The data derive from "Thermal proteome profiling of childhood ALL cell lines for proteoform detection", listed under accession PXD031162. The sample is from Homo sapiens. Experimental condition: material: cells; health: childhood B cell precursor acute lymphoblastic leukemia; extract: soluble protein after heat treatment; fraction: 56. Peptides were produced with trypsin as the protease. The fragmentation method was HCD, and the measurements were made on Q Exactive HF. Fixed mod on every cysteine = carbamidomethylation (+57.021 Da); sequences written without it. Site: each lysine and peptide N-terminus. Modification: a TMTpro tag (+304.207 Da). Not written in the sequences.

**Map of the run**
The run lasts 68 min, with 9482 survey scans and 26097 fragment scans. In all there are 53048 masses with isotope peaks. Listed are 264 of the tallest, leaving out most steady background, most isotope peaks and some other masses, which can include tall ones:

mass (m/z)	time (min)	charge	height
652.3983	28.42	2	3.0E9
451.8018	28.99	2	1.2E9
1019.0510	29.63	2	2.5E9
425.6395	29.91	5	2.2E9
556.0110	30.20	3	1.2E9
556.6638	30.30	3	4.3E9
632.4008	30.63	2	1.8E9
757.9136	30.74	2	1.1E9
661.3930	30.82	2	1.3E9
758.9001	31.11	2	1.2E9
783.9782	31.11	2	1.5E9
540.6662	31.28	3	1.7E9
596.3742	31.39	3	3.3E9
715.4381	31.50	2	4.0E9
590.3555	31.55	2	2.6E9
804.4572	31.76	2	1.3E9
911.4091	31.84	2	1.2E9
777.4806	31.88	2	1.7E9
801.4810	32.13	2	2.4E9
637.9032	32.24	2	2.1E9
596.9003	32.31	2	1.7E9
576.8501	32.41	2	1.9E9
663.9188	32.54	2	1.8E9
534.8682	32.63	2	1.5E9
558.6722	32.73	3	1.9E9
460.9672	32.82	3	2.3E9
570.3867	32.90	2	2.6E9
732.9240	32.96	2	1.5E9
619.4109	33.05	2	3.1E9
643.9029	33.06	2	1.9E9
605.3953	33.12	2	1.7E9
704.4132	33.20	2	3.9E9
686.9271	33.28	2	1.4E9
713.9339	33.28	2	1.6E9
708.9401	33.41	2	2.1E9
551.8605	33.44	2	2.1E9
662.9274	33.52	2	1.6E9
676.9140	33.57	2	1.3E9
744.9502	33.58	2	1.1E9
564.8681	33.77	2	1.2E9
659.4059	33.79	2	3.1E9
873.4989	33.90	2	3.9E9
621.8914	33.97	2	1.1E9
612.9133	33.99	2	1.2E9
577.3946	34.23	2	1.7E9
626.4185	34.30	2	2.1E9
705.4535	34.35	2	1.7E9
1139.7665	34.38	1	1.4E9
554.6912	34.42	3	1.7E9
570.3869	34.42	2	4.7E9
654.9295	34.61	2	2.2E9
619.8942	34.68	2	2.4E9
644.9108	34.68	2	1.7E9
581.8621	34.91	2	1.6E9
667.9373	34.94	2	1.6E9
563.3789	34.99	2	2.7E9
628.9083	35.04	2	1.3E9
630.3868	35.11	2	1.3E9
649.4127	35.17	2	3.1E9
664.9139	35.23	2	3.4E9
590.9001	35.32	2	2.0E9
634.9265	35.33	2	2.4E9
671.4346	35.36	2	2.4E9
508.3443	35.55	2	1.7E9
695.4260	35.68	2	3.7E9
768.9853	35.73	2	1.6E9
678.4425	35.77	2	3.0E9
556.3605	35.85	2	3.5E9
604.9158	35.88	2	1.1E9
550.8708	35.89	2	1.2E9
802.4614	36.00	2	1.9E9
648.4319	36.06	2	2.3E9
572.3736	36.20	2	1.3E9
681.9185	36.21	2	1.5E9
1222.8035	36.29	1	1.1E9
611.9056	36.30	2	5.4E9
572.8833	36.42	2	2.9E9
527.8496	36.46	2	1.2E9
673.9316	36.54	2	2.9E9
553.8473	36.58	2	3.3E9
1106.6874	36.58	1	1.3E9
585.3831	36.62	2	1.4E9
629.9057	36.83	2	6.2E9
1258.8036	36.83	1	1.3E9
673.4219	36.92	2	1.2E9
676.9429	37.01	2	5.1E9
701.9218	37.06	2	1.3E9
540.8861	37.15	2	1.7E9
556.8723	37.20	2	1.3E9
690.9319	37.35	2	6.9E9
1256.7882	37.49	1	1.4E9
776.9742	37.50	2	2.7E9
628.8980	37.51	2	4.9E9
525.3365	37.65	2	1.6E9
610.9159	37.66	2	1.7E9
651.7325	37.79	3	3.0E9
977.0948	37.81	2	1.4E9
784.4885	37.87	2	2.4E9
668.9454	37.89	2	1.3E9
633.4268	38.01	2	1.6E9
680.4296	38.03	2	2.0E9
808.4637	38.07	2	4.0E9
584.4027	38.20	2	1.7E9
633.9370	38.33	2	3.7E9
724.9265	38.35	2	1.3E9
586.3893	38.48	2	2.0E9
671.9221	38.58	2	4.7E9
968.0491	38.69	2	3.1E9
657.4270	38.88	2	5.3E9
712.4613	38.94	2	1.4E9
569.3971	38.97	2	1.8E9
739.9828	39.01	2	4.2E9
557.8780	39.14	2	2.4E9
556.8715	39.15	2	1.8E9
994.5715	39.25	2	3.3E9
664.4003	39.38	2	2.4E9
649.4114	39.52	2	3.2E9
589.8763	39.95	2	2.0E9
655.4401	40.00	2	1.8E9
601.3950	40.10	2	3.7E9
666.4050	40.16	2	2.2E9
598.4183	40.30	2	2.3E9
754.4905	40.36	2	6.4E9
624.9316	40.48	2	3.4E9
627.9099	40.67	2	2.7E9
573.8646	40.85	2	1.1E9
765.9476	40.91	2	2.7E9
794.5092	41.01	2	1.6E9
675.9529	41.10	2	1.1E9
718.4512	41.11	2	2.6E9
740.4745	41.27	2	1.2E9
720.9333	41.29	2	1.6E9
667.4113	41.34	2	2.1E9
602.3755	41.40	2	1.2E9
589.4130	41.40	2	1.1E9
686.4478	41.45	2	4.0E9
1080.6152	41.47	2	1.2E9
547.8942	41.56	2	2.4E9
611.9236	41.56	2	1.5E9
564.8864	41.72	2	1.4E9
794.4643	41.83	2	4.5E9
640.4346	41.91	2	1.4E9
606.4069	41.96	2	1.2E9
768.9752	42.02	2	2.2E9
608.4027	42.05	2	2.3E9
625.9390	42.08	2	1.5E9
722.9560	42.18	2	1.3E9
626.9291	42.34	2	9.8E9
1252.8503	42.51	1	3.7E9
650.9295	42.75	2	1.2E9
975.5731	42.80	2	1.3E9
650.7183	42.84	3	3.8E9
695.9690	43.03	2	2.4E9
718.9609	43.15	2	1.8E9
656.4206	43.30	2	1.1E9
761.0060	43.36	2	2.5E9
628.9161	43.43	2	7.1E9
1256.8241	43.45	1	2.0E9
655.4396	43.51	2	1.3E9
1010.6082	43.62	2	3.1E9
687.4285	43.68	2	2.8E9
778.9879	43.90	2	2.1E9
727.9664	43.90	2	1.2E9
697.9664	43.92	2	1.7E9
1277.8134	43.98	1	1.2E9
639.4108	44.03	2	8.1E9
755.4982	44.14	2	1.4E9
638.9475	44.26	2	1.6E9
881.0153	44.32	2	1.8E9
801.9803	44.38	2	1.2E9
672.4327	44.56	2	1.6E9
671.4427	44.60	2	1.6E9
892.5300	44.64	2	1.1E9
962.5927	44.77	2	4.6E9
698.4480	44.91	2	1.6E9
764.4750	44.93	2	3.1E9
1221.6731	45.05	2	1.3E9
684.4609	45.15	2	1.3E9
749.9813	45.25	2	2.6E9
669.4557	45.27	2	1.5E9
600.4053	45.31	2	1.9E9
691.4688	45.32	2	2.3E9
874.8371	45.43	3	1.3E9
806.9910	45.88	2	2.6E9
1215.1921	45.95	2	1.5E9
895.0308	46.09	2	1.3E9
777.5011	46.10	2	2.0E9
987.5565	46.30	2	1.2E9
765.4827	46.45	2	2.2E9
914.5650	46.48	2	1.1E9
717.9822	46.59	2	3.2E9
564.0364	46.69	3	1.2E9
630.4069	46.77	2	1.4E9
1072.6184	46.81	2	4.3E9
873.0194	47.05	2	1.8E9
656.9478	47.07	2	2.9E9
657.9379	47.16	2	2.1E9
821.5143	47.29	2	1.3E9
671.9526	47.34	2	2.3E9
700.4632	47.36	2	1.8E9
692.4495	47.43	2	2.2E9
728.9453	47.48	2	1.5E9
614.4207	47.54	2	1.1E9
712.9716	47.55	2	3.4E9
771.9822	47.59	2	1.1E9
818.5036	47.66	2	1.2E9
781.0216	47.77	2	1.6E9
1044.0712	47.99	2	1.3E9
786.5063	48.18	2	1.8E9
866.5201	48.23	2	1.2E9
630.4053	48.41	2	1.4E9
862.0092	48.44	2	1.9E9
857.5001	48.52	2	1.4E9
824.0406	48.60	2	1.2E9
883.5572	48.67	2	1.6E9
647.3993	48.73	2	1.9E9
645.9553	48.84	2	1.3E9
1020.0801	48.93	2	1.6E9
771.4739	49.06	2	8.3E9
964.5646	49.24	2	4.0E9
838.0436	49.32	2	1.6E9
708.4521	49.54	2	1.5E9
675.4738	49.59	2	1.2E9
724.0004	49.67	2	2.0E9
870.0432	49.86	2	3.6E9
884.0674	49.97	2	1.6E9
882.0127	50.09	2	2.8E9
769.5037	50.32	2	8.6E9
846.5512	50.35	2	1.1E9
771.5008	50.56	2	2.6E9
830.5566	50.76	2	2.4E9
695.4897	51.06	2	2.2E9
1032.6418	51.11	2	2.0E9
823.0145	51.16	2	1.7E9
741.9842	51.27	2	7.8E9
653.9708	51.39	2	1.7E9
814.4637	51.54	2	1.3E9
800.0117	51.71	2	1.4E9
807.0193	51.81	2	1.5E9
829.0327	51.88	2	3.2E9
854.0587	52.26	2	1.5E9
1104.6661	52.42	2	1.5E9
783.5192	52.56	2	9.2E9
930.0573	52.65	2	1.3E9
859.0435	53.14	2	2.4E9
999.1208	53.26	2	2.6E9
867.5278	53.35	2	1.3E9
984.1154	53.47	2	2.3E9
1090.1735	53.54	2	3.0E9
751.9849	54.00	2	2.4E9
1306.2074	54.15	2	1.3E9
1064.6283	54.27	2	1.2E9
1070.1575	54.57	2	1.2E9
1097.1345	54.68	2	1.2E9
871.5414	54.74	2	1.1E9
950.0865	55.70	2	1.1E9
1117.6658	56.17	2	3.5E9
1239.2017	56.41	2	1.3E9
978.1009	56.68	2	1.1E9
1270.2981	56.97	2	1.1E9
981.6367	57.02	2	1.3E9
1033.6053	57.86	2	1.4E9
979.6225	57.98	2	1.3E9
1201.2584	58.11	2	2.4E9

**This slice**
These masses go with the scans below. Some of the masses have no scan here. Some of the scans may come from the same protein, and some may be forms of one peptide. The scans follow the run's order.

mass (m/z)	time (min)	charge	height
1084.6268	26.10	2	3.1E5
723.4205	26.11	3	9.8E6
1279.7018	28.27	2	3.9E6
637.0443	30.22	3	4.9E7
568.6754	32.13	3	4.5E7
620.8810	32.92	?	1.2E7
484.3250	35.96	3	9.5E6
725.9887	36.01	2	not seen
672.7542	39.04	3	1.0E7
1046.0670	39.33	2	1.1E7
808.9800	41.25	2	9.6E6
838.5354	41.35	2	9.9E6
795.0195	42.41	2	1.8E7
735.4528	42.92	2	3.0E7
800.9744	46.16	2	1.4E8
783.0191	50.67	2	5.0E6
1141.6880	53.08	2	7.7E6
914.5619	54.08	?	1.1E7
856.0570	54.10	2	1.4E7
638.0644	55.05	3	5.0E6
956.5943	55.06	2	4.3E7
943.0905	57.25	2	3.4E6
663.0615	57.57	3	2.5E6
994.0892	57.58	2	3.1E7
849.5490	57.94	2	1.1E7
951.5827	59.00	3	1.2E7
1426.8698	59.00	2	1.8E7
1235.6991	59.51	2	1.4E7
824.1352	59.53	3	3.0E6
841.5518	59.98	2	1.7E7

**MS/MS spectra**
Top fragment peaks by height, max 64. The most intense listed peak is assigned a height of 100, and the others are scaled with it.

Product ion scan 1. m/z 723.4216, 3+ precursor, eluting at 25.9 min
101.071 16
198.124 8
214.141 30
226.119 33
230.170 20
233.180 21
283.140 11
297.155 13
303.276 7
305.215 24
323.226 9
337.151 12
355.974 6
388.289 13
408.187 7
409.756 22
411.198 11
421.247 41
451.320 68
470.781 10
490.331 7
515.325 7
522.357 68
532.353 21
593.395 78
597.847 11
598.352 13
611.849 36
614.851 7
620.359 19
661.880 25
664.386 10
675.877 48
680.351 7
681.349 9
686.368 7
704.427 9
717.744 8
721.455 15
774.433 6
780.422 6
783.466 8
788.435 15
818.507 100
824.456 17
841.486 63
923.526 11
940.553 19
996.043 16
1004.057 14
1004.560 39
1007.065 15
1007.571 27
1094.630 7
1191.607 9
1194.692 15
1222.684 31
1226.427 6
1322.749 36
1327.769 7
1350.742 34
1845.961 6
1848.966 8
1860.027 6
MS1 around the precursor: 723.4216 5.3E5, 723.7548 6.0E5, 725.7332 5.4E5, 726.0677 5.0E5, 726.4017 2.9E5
Candidates:
#1 ARPPDVPGQQPQAAK | 99%
Interpreted peaks: 101.071 Imm-Q, 198.124 int. QP-CO, 226.119 int. QP, 283.140 int. PGQ, 297.155 int. PQA, 305.215 tag ion, 409.756 y5++, 411.198 int. PGQQ, 421.247 b5++, 451.320 y1+, 470.781 b6++, 515.325 b2-NH3+, 522.357 y2+, 532.353 b2+, 593.395 y3+, 611.849 b9++, 614.851 y9++, 664.386 y10++, 675.877 b10++, 704.427 y4-NH3+, 717.744 prec-NH3+++, 721.455 y4+, 788.435 b12++, 818.507 y5+, 824.456 b5-NH3+, 841.486 b5+, 923.526 b6-NH3+, 940.553 b6+, 1094.630 b8+, 1194.692 a9+, 1222.684 b9+, 1322.749 a10+, 1327.769 y10+, 1350.742 b10+

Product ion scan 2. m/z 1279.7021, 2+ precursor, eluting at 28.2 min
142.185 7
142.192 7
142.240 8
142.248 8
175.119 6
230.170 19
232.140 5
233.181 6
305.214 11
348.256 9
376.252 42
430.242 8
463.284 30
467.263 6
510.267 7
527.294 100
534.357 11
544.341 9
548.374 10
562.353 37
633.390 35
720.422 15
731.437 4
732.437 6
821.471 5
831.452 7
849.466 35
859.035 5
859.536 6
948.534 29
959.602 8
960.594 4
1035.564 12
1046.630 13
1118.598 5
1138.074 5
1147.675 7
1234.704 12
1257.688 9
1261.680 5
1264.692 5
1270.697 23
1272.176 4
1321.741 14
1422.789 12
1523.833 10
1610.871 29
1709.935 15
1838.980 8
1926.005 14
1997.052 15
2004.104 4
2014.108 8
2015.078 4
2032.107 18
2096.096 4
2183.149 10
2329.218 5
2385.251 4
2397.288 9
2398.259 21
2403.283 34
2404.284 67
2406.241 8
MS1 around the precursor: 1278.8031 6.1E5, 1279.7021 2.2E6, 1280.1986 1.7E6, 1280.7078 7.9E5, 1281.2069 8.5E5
Candidates:
#1 ASVASEVSTTSSTSKPPTGR | 99%
Interpreted peaks: 175.119 y1+, 232.140 y2+, 305.214 tag ion, 348.256 a1+, 376.252 b1+, 430.242 y4+, 463.284 b2+, 510.267 y5-NH3+, 527.294 y5+, 534.357 a3+, 544.341 b3-H2O+, 562.353 b3+, 633.390 b4+, 720.422 b5+, 821.471 a6+, 831.452 b6-H2O+, 849.466 b6+, 948.534 b7+, 959.602 y6+, 1035.564 b8+, 1046.630 y7+, 1118.598 b9-H2O+, 1147.675 y8+, 1234.704 y9+, 1270.697 prec-H2O++, 1321.741 y10+, 1422.789 y11+, 1523.833 y12+, 1610.871 y13+, 1709.935 y14+, 1838.980 y15+, 1926.005 y16+, 1997.052 y17+, 2004.104 a15+, 2014.108 b15-H2O+, 2015.078 b15-NH3+, 2032.107 b15+, 2183.149 y19+

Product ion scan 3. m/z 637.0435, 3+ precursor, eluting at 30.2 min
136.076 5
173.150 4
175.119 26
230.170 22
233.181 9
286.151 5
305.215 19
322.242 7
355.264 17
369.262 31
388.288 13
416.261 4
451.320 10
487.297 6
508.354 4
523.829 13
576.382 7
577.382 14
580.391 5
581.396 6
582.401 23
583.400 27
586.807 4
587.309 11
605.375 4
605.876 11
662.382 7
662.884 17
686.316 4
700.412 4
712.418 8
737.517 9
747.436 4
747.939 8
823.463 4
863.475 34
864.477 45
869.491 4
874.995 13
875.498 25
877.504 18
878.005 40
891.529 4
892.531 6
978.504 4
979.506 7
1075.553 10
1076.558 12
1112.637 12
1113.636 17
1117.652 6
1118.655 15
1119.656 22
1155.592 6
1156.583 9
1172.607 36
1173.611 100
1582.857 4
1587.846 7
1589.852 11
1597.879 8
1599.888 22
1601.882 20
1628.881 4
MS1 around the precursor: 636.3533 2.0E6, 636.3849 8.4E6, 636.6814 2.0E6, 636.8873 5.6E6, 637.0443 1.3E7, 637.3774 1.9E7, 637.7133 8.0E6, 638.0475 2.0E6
Candidates:
#1 KPPDYNVALQR | 99%
Interpreted peaks: 136.076 Imm-Y, 175.119 y1+, 286.151 y2-NH3+, 305.215 tag ion, 369.262 b1++, 416.261 y3+, 487.297 y4+, 523.829 b4++, 586.807 y10++, 662.382 b6++, 686.316 int. PPDYNV, 700.412 y6+, 737.517 b1+, 747.436 b8++, 863.475 y7+, 978.504 y8+, 1075.553 y9+, 1076.558 y9+ isotope, 1172.607 y10+

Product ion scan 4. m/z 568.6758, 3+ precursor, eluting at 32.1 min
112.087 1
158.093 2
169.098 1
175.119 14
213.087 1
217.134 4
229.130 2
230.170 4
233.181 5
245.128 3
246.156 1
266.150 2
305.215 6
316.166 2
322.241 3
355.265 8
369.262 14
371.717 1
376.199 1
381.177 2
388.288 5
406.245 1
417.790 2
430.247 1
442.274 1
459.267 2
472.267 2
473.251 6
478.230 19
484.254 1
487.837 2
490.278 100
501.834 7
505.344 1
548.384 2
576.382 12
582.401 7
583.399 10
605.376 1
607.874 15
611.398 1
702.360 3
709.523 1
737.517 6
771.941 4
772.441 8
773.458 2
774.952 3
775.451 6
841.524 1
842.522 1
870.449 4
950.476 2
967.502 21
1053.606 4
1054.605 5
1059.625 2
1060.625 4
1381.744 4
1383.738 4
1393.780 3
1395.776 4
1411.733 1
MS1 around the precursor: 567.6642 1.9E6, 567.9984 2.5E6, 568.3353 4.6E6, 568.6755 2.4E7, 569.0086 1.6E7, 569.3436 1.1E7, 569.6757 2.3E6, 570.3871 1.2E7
Candidates:
#1 KPPAPDPFAR | 99%
Interpreted peaks: 112.087 Imm-R-NH3, 158.093 y1-NH3+, 169.098 int. PA, 175.119 y1+, 213.087 int. PD, 217.134 int. PF-CO, 229.130 y2-NH3+, 245.128 int. PF, 246.156 y2+, 266.150 int. PPA, 305.215 tag ion, 316.166 int. PFA, 369.262 b1++, 376.199 y3-NH3+, 381.177 int. PAPD, 417.790 b2++, 472.267 y4-H2O+, 473.251 y4-NH3+, 478.230 int. PPAPD, 484.254 y9++, 490.278 y4+, 501.834 b4++, 607.874 b6++, 702.360 y6+, 709.523 a1+, 737.517 b1+, 870.449 y8+, 950.476 y9-NH3+, 967.502 y9+

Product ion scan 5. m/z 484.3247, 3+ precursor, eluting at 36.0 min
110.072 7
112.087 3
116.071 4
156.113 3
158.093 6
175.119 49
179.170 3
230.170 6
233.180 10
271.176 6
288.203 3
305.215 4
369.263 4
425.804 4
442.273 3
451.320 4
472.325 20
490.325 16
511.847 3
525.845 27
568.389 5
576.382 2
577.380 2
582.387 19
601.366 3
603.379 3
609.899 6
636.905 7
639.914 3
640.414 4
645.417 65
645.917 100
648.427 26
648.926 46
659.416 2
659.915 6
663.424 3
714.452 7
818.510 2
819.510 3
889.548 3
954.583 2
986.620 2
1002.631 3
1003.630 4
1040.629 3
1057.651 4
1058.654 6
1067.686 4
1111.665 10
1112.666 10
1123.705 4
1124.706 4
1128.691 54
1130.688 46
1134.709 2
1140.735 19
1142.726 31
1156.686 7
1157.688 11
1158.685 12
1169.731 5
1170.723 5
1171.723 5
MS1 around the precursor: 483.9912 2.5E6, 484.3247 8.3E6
Candidates:
#1 KLEALIR | 99%
Interpreted peaks: 112.087 Imm-R-NH3, 158.093 y1-NH3+, 175.119 y1+, 271.176 y2-NH3+, 288.203 y2+, 305.215 tag ion, 369.263 b1++, 425.804 b2++, 472.325 y4+, 490.325 b3++, 525.845 b4++, 582.387 b5++, 601.366 y5+, 714.452 y6+

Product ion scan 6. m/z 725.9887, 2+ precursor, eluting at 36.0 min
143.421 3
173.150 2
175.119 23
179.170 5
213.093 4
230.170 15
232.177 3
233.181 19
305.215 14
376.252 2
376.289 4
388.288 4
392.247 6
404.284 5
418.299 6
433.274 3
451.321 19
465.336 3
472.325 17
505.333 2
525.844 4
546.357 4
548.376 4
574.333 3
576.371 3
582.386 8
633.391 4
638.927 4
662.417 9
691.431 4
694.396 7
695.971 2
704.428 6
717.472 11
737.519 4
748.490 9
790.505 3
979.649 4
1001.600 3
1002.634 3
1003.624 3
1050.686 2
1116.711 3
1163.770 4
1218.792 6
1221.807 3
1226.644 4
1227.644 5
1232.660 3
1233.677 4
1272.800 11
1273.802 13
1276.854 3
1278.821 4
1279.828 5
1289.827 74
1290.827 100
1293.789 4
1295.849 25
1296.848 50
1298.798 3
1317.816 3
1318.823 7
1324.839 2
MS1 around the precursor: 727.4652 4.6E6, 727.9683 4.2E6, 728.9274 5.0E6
The same neutral mass as scan 5, in a different charge state and at about the same time. Shared peaks include that scan's b4++, b5++, y1+ and y4+.
Candidates:
#1 KLEALIR | 85%
#2 something else | 15%
Interpreted peaks: 175.119 y1+, 305.215 tag ion, 472.325 y4+, 525.844 b4++, 582.386 b5++, 638.927 b6++, 717.472 prec-NH3++, 737.519 b1+, 979.649 b3+, 1050.686 b4+, 1163.770 b5+, 1276.854 b6+

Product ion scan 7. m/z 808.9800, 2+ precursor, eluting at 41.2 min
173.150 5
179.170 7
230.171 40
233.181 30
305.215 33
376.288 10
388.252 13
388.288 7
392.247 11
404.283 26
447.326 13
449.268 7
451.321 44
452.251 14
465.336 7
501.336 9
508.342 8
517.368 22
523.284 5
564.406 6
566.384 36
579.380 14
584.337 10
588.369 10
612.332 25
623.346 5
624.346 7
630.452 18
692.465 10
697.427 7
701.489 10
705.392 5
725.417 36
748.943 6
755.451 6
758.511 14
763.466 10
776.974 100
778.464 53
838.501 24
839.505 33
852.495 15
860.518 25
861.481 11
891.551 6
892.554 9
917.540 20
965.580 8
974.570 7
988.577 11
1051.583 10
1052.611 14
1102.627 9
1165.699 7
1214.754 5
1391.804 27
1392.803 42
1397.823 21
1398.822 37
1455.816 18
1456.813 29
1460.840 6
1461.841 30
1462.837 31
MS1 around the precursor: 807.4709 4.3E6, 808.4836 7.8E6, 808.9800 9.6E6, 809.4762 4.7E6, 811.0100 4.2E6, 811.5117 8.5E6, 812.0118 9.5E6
Candidates:
#1 M[+15.9949]ISLCLQK | 90%
Interpreted peaks: 305.215 tag ion, 451.321 y1+, 452.251 b1+, 501.336 b2-CH4SO+, 579.380 y2+, 588.369 b3-CH4SO+, 692.465 y3+, 776.974 prec-CH4SO++, 852.495 y4+, 861.481 b5-CH4SO+, 965.580 y5+, 974.570 b6-CH4SO+, 1052.611 y6+, 1102.627 b7-CH4SO+, 1165.699 y7+

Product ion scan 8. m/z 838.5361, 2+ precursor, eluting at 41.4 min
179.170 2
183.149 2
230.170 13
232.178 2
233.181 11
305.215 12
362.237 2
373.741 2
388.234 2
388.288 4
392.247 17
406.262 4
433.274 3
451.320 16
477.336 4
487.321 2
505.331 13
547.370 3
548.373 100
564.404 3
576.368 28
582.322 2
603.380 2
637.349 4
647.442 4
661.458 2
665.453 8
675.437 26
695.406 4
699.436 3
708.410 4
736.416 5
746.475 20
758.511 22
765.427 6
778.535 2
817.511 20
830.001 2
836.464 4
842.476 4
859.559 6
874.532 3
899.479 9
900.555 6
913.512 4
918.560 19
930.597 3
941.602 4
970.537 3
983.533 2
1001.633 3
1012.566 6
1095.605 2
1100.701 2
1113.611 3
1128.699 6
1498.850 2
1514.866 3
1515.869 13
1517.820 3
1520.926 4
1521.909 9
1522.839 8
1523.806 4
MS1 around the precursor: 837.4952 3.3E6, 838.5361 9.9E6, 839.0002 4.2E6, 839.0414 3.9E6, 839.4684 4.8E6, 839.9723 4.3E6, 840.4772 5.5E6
Candidates:
#1 SIAVAATPIPK | 99%
Interpreted peaks: 305.215 tag ion, 392.247 b1+, 451.320 y1+, 477.336 a2+, 487.321 b2-H2O+, 505.331 b2+, 548.373 y2+, 576.368 b3+, 647.442 a4+, 661.458 y3+, 675.437 b4+, 746.475 b5+, 758.511 y4+, 817.511 b6+, 859.559 y5+, 900.555 b7-H2O+, 918.560 b7+, 930.597 y6+, 1001.633 y7+, 1100.701 y8+, 1128.699 b9+

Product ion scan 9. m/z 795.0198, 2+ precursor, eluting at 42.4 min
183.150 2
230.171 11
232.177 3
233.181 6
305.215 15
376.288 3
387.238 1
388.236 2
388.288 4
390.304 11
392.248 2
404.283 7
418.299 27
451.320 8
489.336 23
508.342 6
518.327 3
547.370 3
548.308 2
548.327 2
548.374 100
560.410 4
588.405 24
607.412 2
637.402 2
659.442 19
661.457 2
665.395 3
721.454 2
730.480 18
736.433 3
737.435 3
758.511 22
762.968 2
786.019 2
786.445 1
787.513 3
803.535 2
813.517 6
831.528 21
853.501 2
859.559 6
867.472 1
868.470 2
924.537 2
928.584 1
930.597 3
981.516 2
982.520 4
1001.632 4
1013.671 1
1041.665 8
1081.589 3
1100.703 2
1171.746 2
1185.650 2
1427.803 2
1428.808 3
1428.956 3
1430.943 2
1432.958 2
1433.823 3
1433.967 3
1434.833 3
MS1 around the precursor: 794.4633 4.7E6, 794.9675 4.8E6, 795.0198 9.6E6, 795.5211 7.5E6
Against scan 8, this peptide measures about 87.03 Da lighter. Shared peaks include scan 8's y1+, y2+, y3+, y4+, y5+, y6+, y7+ and y8+. Shifted by that mass: that scan's b2+ to 418.299 (b1+ here), b3+ to 489.336 (b2+ here), b4+ to 588.405 (b3+ here), b5+ to 659.442 (b4+ here), b6+ to 730.480 (b5+ here).
Candidates:
#1 IAVAATPIPK | 99%
Interpreted peaks: 305.215 tag ion, 390.304 a1+, 418.299 b1+, 451.320 y1+, 489.336 b2+, 548.374 y2+, 560.410 a3+, 588.405 b3+, 659.442 b4+, 661.457 y3+, 730.480 b5+, 758.511 y4+, 786.019 prec-H2O++, 803.535 a6+, 813.517 b6-H2O+, 831.528 b6+, 859.559 y5+, 928.584 b7+, 930.597 y6+, 1001.632 y7+, 1013.671 a8+, 1041.665 b8+, 1100.703 y8+, 1171.746 y9+

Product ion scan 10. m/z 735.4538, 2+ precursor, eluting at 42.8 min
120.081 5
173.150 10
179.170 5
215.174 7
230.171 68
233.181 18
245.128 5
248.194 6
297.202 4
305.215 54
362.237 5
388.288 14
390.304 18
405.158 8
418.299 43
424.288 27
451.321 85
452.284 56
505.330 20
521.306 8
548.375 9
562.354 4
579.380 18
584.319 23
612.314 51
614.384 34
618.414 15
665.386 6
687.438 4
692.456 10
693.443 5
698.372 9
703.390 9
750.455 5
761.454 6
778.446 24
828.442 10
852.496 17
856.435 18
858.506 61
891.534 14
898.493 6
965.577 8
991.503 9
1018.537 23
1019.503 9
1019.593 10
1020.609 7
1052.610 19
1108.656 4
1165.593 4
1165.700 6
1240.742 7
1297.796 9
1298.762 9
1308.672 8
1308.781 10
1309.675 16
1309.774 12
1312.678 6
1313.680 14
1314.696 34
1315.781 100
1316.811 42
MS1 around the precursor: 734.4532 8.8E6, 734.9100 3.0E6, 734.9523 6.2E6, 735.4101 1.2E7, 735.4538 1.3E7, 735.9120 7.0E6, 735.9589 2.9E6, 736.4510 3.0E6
Candidates:
#1 LSLCLQK | 60%
#2 ISLCLQK | 40%
The I/L forms fit the peaks equally well.
Interpreted peaks, assuming the first: 305.215 tag ion, 390.304 a1+, 418.299 b1+, 451.321 y1+, 505.330 b2+, 562.354 y2-NH3+, 579.380 y2+, 618.414 b3+, 750.455 a4+, 778.446 b4+, 852.496 y4+, 891.534 b5+, 965.577 y5+, 1019.593 b6+, 1052.610 y6+

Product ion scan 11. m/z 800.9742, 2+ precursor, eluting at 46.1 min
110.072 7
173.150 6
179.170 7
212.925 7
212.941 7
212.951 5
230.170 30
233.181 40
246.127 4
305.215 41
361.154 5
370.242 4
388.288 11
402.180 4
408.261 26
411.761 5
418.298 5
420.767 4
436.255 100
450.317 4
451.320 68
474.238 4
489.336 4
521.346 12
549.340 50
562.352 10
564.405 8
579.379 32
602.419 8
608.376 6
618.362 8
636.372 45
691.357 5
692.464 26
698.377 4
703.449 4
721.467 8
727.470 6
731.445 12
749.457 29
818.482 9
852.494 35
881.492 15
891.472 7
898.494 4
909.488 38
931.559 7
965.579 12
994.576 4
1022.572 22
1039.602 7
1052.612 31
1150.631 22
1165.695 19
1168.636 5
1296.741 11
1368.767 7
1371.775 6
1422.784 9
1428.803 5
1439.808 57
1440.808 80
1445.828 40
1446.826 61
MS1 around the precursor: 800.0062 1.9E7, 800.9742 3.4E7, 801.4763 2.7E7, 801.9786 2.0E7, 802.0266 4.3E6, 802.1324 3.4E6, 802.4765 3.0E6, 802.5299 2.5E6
Relative to scan 7, the neutral mass is about 16.01 Da lighter. Shared peaks include that scan's y1+, y2+, y3+, y4+, y5+, y6+ and y7+.
Candidates:
#1 MISLCLQK | 99%
Interpreted peaks: 305.215 tag ion, 361.154 int. SLC, 402.180 int. CLQ, 408.261 a1+, 436.255 b1+, 451.320 y1+, 474.238 int. ISLC, 521.346 a2+, 549.340 b2+, 562.352 y2-NH3+, 579.379 y2+, 608.376 a3+, 618.362 b3-H2O+, 636.372 b3+, 692.464 y3+, 731.445 b4-H2O+, 749.457 b4+, 852.494 y4+, 881.492 a5+, 891.472 b5-H2O+, 909.488 b5+, 965.579 y5+, 994.576 a6+, 1022.572 b6+, 1052.612 y6+, 1150.631 b7+, 1165.695 y7+

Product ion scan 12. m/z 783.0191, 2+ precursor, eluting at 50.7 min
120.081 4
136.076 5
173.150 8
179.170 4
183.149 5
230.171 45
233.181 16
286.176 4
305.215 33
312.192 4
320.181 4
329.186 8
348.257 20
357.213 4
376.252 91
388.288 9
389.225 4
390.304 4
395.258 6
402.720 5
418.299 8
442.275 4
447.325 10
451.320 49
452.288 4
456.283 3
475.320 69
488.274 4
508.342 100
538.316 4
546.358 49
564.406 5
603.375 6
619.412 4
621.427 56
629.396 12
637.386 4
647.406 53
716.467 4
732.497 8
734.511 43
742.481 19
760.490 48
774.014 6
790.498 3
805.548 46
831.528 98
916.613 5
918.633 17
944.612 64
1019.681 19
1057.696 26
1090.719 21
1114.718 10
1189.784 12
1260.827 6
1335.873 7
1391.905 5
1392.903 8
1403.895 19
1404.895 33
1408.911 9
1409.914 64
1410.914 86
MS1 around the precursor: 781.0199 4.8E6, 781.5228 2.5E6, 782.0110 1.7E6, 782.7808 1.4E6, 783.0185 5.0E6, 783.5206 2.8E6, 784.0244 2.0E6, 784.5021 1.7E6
Candidates:
#1 AVATLALLGK | 99%
Interpreted peaks: 286.176 int. ATL, 305.215 tag ion, 348.257 a1+, 357.213 int. ATLA, 376.252 b1+, 447.325 a2+, 451.320 y1+, 475.320 b2+, 508.342 y2+, 546.358 b3+, 619.412 a4+, 621.427 y3+, 629.396 b4-H2O+, 647.406 b4+, 732.497 a5+, 734.511 y4+, 742.481 b5-H2O+, 760.490 b5+, 774.014 prec-H2O++, 805.548 y5+, 831.528 b6+, 916.613 a7+, 918.633 y6+, 944.612 b7+, 1019.681 y7+, 1057.696 b8+, 1090.719 y8+, 1114.718 b9+, 1189.784 y9+

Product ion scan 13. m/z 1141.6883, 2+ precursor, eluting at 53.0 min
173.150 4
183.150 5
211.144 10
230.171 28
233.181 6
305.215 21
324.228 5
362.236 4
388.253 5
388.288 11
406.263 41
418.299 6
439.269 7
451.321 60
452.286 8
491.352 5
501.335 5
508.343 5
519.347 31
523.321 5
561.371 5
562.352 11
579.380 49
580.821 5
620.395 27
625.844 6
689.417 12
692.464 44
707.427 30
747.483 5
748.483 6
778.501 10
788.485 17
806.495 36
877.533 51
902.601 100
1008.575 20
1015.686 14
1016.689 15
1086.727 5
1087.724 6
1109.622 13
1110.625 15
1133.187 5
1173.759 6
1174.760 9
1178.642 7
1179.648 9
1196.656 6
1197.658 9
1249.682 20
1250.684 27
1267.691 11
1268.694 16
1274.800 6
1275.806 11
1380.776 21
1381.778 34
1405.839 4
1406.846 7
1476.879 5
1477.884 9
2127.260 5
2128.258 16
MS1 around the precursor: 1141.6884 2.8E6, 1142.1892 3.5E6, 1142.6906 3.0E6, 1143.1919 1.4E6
Candidates:
#1 TITSVAMTSALPIIQK | 99%
Interpreted peaks: 183.150 int. LP-CO, 211.144 int. LP, 305.215 tag ion, 324.228 int. LPI, 406.263 b1+, 451.321 y1+, 452.286 int. PIIQ, 491.352 a2+, 501.335 b2-H2O+, 519.347 b2+, 561.371 y2-H2O+, 562.352 y2-NH3+, 579.380 y2+, 620.395 b3+, 689.417 b4-H2O+, 692.464 y3+, 707.427 b4+, 778.501 a5+, 788.485 y12++, 806.495 b5+, 877.533 b6+, 902.601 y5+, 1008.575 b7+, 1015.686 y6+, 1016.689 y6+ isotope, 1086.727 y7+, 1087.724 y7+ isotope, 1109.622 b8+, 1110.625 b8+ isotope, 1173.759 y8+, 1174.760 y8+ isotope, 1178.642 b9-H2O+, 1179.648 b9-H2O+ isotope, 1196.656 b9+, 1197.658 b9+ isotope, 1249.682 b10-H2O+, 1250.684 b10-H2O+ isotope, 1267.691 b10+, 1268.694 b10+ isotope, 1274.800 y9+, 1380.776 b11+, 1381.778 b11+ isotope, 1405.839 y10+, 1476.879 y11+, 1477.884 y11+ isotope

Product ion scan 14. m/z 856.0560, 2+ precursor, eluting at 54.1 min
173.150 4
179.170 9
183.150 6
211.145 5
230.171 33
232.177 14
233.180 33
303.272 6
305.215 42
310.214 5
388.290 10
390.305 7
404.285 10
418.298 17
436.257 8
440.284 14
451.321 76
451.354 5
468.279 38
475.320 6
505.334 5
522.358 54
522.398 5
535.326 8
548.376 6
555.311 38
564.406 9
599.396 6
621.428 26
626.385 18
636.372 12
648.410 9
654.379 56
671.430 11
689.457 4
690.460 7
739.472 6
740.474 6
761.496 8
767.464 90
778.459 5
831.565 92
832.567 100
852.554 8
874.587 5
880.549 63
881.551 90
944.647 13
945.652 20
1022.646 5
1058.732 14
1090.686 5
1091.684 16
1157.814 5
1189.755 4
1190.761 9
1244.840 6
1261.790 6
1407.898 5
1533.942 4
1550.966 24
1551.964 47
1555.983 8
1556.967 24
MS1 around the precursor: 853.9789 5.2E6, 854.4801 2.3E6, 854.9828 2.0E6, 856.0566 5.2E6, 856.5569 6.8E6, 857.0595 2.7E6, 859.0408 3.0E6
Candidates:
#1 YSVLLPLVAK | 99%
Interpreted peaks: 183.150 int. LP-CO, 211.145 int. LP, 305.215 tag ion, 310.214 int. PLV, 440.284 a1+, 451.321 y1+, 468.279 b1+, 505.334 y2-NH3+, 522.358 y2+, 555.311 b2+, 621.428 y3+, 626.385 a3+, 636.372 b3-H2O+, 654.379 b3+, 739.472 a4+, 767.464 b4+, 831.565 y5+, 852.554 a5+, 880.549 b5+, 944.647 y6+, 1090.686 b7+, 1189.755 b8+

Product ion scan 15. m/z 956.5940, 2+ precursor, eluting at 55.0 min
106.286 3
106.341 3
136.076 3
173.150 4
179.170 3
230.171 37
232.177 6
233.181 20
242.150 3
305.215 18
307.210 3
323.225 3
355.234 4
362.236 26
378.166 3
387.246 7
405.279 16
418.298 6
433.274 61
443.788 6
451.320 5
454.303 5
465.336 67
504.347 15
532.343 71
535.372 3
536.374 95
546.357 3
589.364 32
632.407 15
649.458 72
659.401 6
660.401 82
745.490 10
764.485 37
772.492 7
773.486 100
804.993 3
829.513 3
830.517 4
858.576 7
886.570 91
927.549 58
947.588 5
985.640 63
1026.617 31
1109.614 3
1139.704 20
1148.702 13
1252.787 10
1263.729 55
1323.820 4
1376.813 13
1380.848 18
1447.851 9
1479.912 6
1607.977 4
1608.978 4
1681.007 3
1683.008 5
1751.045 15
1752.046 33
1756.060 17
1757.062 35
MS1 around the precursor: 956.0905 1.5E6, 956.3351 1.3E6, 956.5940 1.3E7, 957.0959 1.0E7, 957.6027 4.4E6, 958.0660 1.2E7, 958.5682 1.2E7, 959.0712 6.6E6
Candidates:
#1 GAVGALLVFDLTK | 99%
Interpreted peaks: 242.150 int. GAL, 305.215 tag ion, 355.234 int. GALL, 362.236 b1+, 405.279 a2+, 433.274 b2+, 451.320 y1+, 504.347 a3+, 532.343 b3+, 589.364 b4+, 632.407 a5+, 660.401 b5+, 745.490 a6+, 773.486 b6+, 858.576 a7+, 886.570 b7+, 927.549 y5+, 947.588 prec-H2O++, 985.640 b8+, 1026.617 y6+, 1139.704 y7+, 1252.787 y8+, 1323.820 y9+, 1380.848 y10+, 1479.912 y11+

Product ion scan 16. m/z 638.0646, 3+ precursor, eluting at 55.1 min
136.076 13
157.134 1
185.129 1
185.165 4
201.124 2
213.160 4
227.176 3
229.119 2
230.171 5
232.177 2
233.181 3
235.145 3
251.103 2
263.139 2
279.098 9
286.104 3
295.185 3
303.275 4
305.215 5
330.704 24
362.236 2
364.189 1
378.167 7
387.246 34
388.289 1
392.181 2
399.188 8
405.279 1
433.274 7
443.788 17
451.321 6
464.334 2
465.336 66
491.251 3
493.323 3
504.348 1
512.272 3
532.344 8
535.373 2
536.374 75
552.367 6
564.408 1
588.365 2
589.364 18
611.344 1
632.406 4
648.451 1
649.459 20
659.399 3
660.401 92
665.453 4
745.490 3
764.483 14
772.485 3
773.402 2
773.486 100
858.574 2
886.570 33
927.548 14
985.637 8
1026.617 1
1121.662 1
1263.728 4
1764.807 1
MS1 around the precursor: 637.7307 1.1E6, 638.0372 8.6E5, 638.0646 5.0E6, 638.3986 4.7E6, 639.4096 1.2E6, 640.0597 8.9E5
Same neutral mass as scan 15, in a different charge state and at about the same time. Recurring here: that scan's b4+, b5+, b6+, b7+, b8+, y1+, y5+ and y6+.
Candidates:
#1 GAVGALLVFDLTK | 99%
Interpreted peaks: 157.134 int. AL-CO, 185.129 int. AL, 185.165 int. LV-CO, 201.124 int. DL-CO, 213.160 int. LV, 227.176 int. LL, 229.119 int. DL, 305.215 tag ion, 362.236 b1+, 405.279 a2+, 433.274 b2+, 451.321 y1+, 504.348 a3+, 532.344 b3+, 552.367 y2+, 589.364 b4+, 632.406 a5+, 660.401 b5+, 665.453 y3+, 745.490 a6+, 773.486 b6+, 858.574 a7+, 886.570 b7+, 927.548 y5+, 985.637 b8+, 1026.617 y6+

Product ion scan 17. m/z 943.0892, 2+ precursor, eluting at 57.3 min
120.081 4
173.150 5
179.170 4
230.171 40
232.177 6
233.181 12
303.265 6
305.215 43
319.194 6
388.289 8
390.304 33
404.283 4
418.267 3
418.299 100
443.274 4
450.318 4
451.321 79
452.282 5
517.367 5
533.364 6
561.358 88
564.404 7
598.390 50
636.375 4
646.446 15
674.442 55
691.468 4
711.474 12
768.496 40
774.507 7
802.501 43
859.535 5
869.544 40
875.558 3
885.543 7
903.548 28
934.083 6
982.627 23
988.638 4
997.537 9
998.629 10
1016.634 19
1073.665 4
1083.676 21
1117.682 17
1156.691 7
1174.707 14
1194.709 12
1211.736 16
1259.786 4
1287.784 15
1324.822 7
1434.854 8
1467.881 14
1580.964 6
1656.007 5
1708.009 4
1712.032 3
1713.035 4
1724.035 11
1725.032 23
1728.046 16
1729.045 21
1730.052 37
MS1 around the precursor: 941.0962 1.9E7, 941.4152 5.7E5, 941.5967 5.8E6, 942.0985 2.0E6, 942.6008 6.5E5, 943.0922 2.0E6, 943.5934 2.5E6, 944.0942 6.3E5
Candidates:
#1 IE[+14.0157]IQTLTGLFK | 90%
Interpreted peaks: 120.081 Imm-F, 305.215 tag ion, 390.304 a1+, 418.299 b1+, 451.321 y1+, 533.364 a2+, 561.358 b2+, 598.390 y2+, 646.446 a3+, 674.442 b3+, 711.474 y3+, 768.496 y4+, 774.507 a4+, 802.501 b4+, 869.544 y5+, 875.558 a5+, 885.543 b5-H2O+, 903.548 b5+, 934.083 prec-H2O++, 982.627 y6+, 988.638 a6+, 998.629 b6-H2O+, 1016.634 b6+, 1083.676 y7+, 1117.682 b7+, 1156.691 b8-H2O+, 1174.707 b8+, 1194.709 y8-NH3+, 1211.736 y8+, 1259.786 a9+, 1287.784 b9+, 1324.822 y9+, 1434.854 b10+, 1467.881 y10+

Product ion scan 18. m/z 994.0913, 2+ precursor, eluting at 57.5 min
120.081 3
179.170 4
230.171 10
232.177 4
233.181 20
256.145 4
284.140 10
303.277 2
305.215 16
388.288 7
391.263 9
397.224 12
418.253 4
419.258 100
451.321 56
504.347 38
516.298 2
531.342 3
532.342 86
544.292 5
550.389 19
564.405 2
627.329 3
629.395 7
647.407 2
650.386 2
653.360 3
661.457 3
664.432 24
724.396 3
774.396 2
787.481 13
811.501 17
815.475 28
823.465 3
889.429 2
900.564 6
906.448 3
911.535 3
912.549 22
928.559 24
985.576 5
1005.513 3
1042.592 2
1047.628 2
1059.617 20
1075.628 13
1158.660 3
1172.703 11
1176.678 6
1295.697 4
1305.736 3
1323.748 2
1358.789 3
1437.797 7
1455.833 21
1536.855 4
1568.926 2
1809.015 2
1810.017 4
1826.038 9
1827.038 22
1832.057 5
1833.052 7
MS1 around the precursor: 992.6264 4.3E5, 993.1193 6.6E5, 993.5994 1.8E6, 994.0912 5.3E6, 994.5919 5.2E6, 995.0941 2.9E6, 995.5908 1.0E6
Candidates:
#1 NLPWLFTFNVK | 99%
Interpreted peaks: 120.081 Imm-F, 256.145 int. PW-CO, 284.140 int. PW, 305.215 tag ion, 391.263 a1+, 397.224 int. LPW, 419.258 b1+, 451.321 y1+, 504.347 a2+, 532.342 b2+, 544.292 int. PWLF, 550.389 y2+, 629.395 b3+, 647.407 y3-NH3+, 664.432 y3+, 787.481 a4+, 811.501 y4+, 815.475 b4+, 900.564 a5+, 911.535 b5-NH3+, 912.549 y5+, 928.559 b5+, 985.576 prec-NH3++, 1042.592 y6-NH3+, 1047.628 a6+, 1059.617 y6+, 1075.628 b6+, 1158.660 b7-H2O+, 1172.703 y7+, 1176.678 b7+, 1305.736 b8-H2O+, 1323.748 b8+, 1358.789 y8+, 1437.797 b9+, 1455.833 y9+, 1536.855 b10+, 1568.926 y10+

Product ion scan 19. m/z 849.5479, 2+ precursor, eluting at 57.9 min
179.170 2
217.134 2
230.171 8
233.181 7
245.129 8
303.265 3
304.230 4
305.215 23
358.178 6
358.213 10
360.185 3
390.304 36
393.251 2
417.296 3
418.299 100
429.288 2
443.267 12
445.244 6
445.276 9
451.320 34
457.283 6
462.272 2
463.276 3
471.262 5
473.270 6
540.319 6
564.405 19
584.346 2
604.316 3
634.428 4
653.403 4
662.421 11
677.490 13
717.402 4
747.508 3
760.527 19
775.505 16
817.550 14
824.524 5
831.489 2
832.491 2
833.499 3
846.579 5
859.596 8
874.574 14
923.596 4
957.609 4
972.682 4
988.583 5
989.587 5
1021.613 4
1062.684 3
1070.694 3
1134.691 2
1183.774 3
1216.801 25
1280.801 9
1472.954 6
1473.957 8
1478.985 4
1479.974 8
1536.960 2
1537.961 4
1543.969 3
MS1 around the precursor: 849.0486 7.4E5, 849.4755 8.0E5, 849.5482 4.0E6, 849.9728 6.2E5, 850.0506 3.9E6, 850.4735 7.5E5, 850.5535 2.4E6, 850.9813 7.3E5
Candidates:
#1 LPFLVM[+15.9949]IIK | 99%
Interpreted peaks: 217.134 int. PF-CO, 245.129 int. PF, 305.215 tag ion, 358.213 int. PFL, 390.304 a1+, 418.299 b1+, 451.320 y1+, 457.283 int. PFLV, 564.405 y2+, 604.316 int. PFLVM[+15.9949], 634.428 a3+, 662.421 b3+, 677.490 y3+, 717.402 int. PFLVM[+15.9949]I, 747.508 a4+, 760.527 y4-CH4SO+, 775.505 b4+, 817.550 prec-CH4SO++, 824.524 y4+, 846.579 a5+, 859.596 y5-CH4SO+, 874.574 b5+, 923.596 y5+, 957.609 b6-CH4SO+, 972.682 y6-CH4SO+, 1021.613 b6+, 1070.694 b7-CH4SO+, 1134.691 b7+, 1183.774 b8-CH4SO+, 1216.801 y8-CH4SO+, 1280.801 y8+

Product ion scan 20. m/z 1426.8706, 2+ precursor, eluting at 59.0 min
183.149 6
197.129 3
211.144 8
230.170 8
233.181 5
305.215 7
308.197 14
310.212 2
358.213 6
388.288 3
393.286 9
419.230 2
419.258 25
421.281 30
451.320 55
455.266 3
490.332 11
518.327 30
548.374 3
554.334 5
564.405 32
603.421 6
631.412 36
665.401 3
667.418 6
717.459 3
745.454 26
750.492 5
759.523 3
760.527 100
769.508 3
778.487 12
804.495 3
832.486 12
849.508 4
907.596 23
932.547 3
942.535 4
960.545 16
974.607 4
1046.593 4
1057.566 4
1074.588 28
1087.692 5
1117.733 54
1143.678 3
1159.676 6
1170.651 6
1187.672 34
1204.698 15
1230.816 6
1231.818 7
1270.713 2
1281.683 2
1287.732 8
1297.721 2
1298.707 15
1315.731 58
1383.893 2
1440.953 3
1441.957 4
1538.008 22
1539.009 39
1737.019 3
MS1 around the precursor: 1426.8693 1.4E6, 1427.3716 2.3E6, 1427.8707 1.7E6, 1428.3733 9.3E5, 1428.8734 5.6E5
Candidates:
#1 NVLNSQNLQPPIIPLFPVIK | 99%
Interpreted peaks: 183.149 int. PI-CO, 197.129 int. PV, 211.144 int. PI, 305.215 tag ion, 308.197 int. PPI, 310.212 int. PVI, 358.213 int. PLF, 419.258 b1+, 421.281 int. PPII, 451.320 y1+, 455.266 int. PLFP, 490.332 a2+, 518.327 b2+, 554.334 int. PLFPV, 564.405 y2+, 603.421 a3+, 631.412 b3+, 667.418 int. PLFPVI, 717.459 a4+, 745.454 b4+, 760.527 y4+, 769.508 y11++, 804.495 a5+, 832.486 b5+, 907.596 y5+, 932.547 a6+, 942.535 b6-H2O+, 960.545 b6+, 1046.593 a7+, 1057.566 b7-NH3+, 1074.588 b7+, 1117.733 y7+, 1159.676 a8+, 1170.651 b8-NH3+, 1187.672 b8+, 1230.816 y8+, 1231.818 y8+ isotope, 1287.732 a9+, 1297.721 b9-H2O+, 1298.707 b9-NH3+, 1315.731 b9+, 1440.953 y10+, 1441.957 y10+ isotope, 1538.008 y11+, 1539.009 y11+ isotope

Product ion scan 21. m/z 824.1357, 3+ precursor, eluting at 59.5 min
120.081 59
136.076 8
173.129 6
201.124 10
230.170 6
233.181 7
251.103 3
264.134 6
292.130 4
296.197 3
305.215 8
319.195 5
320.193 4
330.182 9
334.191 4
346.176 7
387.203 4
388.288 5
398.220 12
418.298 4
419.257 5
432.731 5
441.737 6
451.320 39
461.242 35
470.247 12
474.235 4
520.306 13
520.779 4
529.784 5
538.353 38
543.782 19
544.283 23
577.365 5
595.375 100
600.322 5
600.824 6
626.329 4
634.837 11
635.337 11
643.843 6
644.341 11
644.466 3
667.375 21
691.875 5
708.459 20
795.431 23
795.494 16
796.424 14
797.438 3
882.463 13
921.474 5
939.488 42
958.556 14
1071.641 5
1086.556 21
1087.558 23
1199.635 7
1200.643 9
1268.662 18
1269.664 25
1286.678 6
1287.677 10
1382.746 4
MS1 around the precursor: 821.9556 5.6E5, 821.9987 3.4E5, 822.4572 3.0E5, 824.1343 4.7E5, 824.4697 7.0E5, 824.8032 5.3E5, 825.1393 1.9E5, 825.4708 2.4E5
Candidates:
#1 NTFQSGFLSILYSIGSK | 99%
Interpreted peaks: 120.081 Imm-F, 136.076 Imm-Y, 173.129 int. LS-CO, 201.124 int. LS, 251.103 int. YS, 292.130 int. SGF, 305.215 tag ion, 419.257 b1+, 451.320 y1+, 520.306 b2+, 538.353 y2+, 577.365 y3-H2O+, 595.375 y3+, 667.375 b3+, 708.459 y4+, 795.431 b4+, 795.494 y5+, 882.463 b5+, 921.474 b6-H2O+, 939.488 b6+, 958.556 y6+, 1071.641 y7+, 1086.556 b7+, 1087.558 b7+ isotope, 1199.635 b8+, 1200.643 b8+ isotope, 1268.662 b9-H2O+, 1269.664 b9-H2O+ isotope, 1286.678 b9+

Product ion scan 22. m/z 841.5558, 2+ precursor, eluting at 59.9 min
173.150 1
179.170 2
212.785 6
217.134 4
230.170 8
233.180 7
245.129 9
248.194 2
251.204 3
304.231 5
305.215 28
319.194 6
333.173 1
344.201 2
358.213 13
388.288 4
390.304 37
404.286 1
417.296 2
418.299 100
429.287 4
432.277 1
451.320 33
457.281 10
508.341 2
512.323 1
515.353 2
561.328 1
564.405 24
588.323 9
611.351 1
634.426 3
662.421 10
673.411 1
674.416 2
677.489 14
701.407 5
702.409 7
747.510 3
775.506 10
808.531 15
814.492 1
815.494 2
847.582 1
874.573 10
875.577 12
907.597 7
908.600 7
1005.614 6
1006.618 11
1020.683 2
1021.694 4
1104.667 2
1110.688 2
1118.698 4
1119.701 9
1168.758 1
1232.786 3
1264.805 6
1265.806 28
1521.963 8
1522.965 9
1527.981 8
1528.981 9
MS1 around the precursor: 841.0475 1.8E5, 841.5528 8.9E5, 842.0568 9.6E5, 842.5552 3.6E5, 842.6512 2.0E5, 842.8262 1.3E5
Relative to scan 19, this peptide measures about 15.98 Da lighter. Recurring here: scan 19's b1+, b3+, b4+, b5+, y1+, y2+ and y3+. Moved by the same mass: scan 19's b6+ to 1005.614, b7+ to 1118.698, y4+ to 808.531, y5+ to 907.597, y8+ to 1264.805.
Candidates:
#1 LPFLVMIIK | 99%
Interpreted peaks: 217.134 int. PF-CO, 245.129 int. PF, 305.215 tag ion, 344.201 int. LVM, 358.213 int. PFL, 390.304 a1+, 418.299 b1+, 451.320 y1+, 457.281 int. PFLV, 515.353 b2+, 564.405 y2+, 588.323 int. PFLVM, 634.426 a3+, 662.421 b3+, 677.489 y3+, 701.407 int. PFLVMI, 747.510 a4+, 775.506 b4+, 808.531 y4+, 874.573 b5+, 907.597 y5+, 908.600 y5+ isotope, 1005.614 b6+, 1020.683 y6+, 1118.698 b7+, 1264.805 y8+

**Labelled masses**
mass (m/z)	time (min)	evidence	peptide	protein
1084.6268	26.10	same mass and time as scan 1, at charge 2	ARPPDVPGQQPQAAK	ZFP91
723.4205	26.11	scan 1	ARPPDVPGQQPQAAK	ZFP91
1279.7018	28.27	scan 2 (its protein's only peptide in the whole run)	ASVASEVSTTSSTSKPPTGR	CEP170 (rests on one peptide)
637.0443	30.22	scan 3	KPPDYNVALQR	RAPGEF2
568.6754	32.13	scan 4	KPPAPDPFAR	ROCK2
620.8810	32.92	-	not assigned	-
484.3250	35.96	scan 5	KLEALIR	ROCK2
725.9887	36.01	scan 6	KLEALIR	ROCK2
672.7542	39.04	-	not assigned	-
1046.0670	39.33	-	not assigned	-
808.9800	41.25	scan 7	M[+15.9949]ISLCLQK	OXSR1
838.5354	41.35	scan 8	SIAVAATPIPK	CTSC
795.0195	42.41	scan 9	IAVAATPIPK	CTSC
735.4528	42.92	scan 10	LSLCLQK (I or L uncertain)	OXSR1 (or a close relative)
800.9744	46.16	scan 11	MISLCLQK	OXSR1
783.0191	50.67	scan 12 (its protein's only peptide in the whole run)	AVATLALLGK	RABGGTB (rests on one peptide)
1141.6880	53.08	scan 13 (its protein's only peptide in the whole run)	TITSVAMTSALPIIQK	PLIN2 (rests on one peptide)
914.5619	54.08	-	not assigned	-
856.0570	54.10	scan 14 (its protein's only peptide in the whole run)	YSVLLPLVAK	NUDT7 (rests on one peptide)
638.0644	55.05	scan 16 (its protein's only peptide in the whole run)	GAVGALLVFDLTK	RAB25 (rests on one peptide)
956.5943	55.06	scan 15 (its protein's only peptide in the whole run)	GAVGALLVFDLTK	RAB25 (rests on one peptide)
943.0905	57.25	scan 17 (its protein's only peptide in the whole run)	IE[+14.0157]IQTLTGLFK	CASP6 (rests on one peptide)
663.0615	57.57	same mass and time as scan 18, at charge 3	NLPWLFTFNVK	EPB41L2
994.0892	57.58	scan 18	NLPWLFTFNVK	EPB41L2
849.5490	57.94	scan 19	LPFLVM[+15.9949]IIK	CFAP20
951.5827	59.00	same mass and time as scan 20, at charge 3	NVLNSQNLQPPIIPLFPVIK	RAPGEF2
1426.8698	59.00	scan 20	NVLNSQNLQPPIIPLFPVIK	RAPGEF2
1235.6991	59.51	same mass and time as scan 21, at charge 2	NTFQSGFLSILYSIGSK	CFAP20
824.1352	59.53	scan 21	NTFQSGFLSILYSIGSK	CFAP20
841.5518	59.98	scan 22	LPFLVMIIK	CFAP20

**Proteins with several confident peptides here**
- Scans 3 and 20: 2 peptides of Rap guanine nucleotide exchange factor 2 (RAPGEF2, Q9Y4G8). These scans cover residues 855-874 and 1424-1434 of its 1499 residues.
- Scans 4, 5 and 6: 2 peptides of Rho-associated protein kinase 2 (ROCK2, O75116). These scans cover residues 29-35 and 1351-1360 of its 1388 residues.
- Scans 7, 10 and 11: 2 peptides of Serine/threonine-protein kinase OSR1 (OXSR1, O95747). These scans cover residues 267-274 of its 527 residues. 1 of the peptides could also come from a close relative.
- Scans 8 and 9: 2 peptides of Dipeptidyl peptidase 1 (CTSC, P53634). These scans cover residues 452-462 of its 463 residues.
- Scans 19, 21 and 22: 2 peptides of Cilia- and flagella-associated protein 20 (CFAP20, Q9Y6A4). These scans cover residues 4-20 and 73-81 of its 193 residues.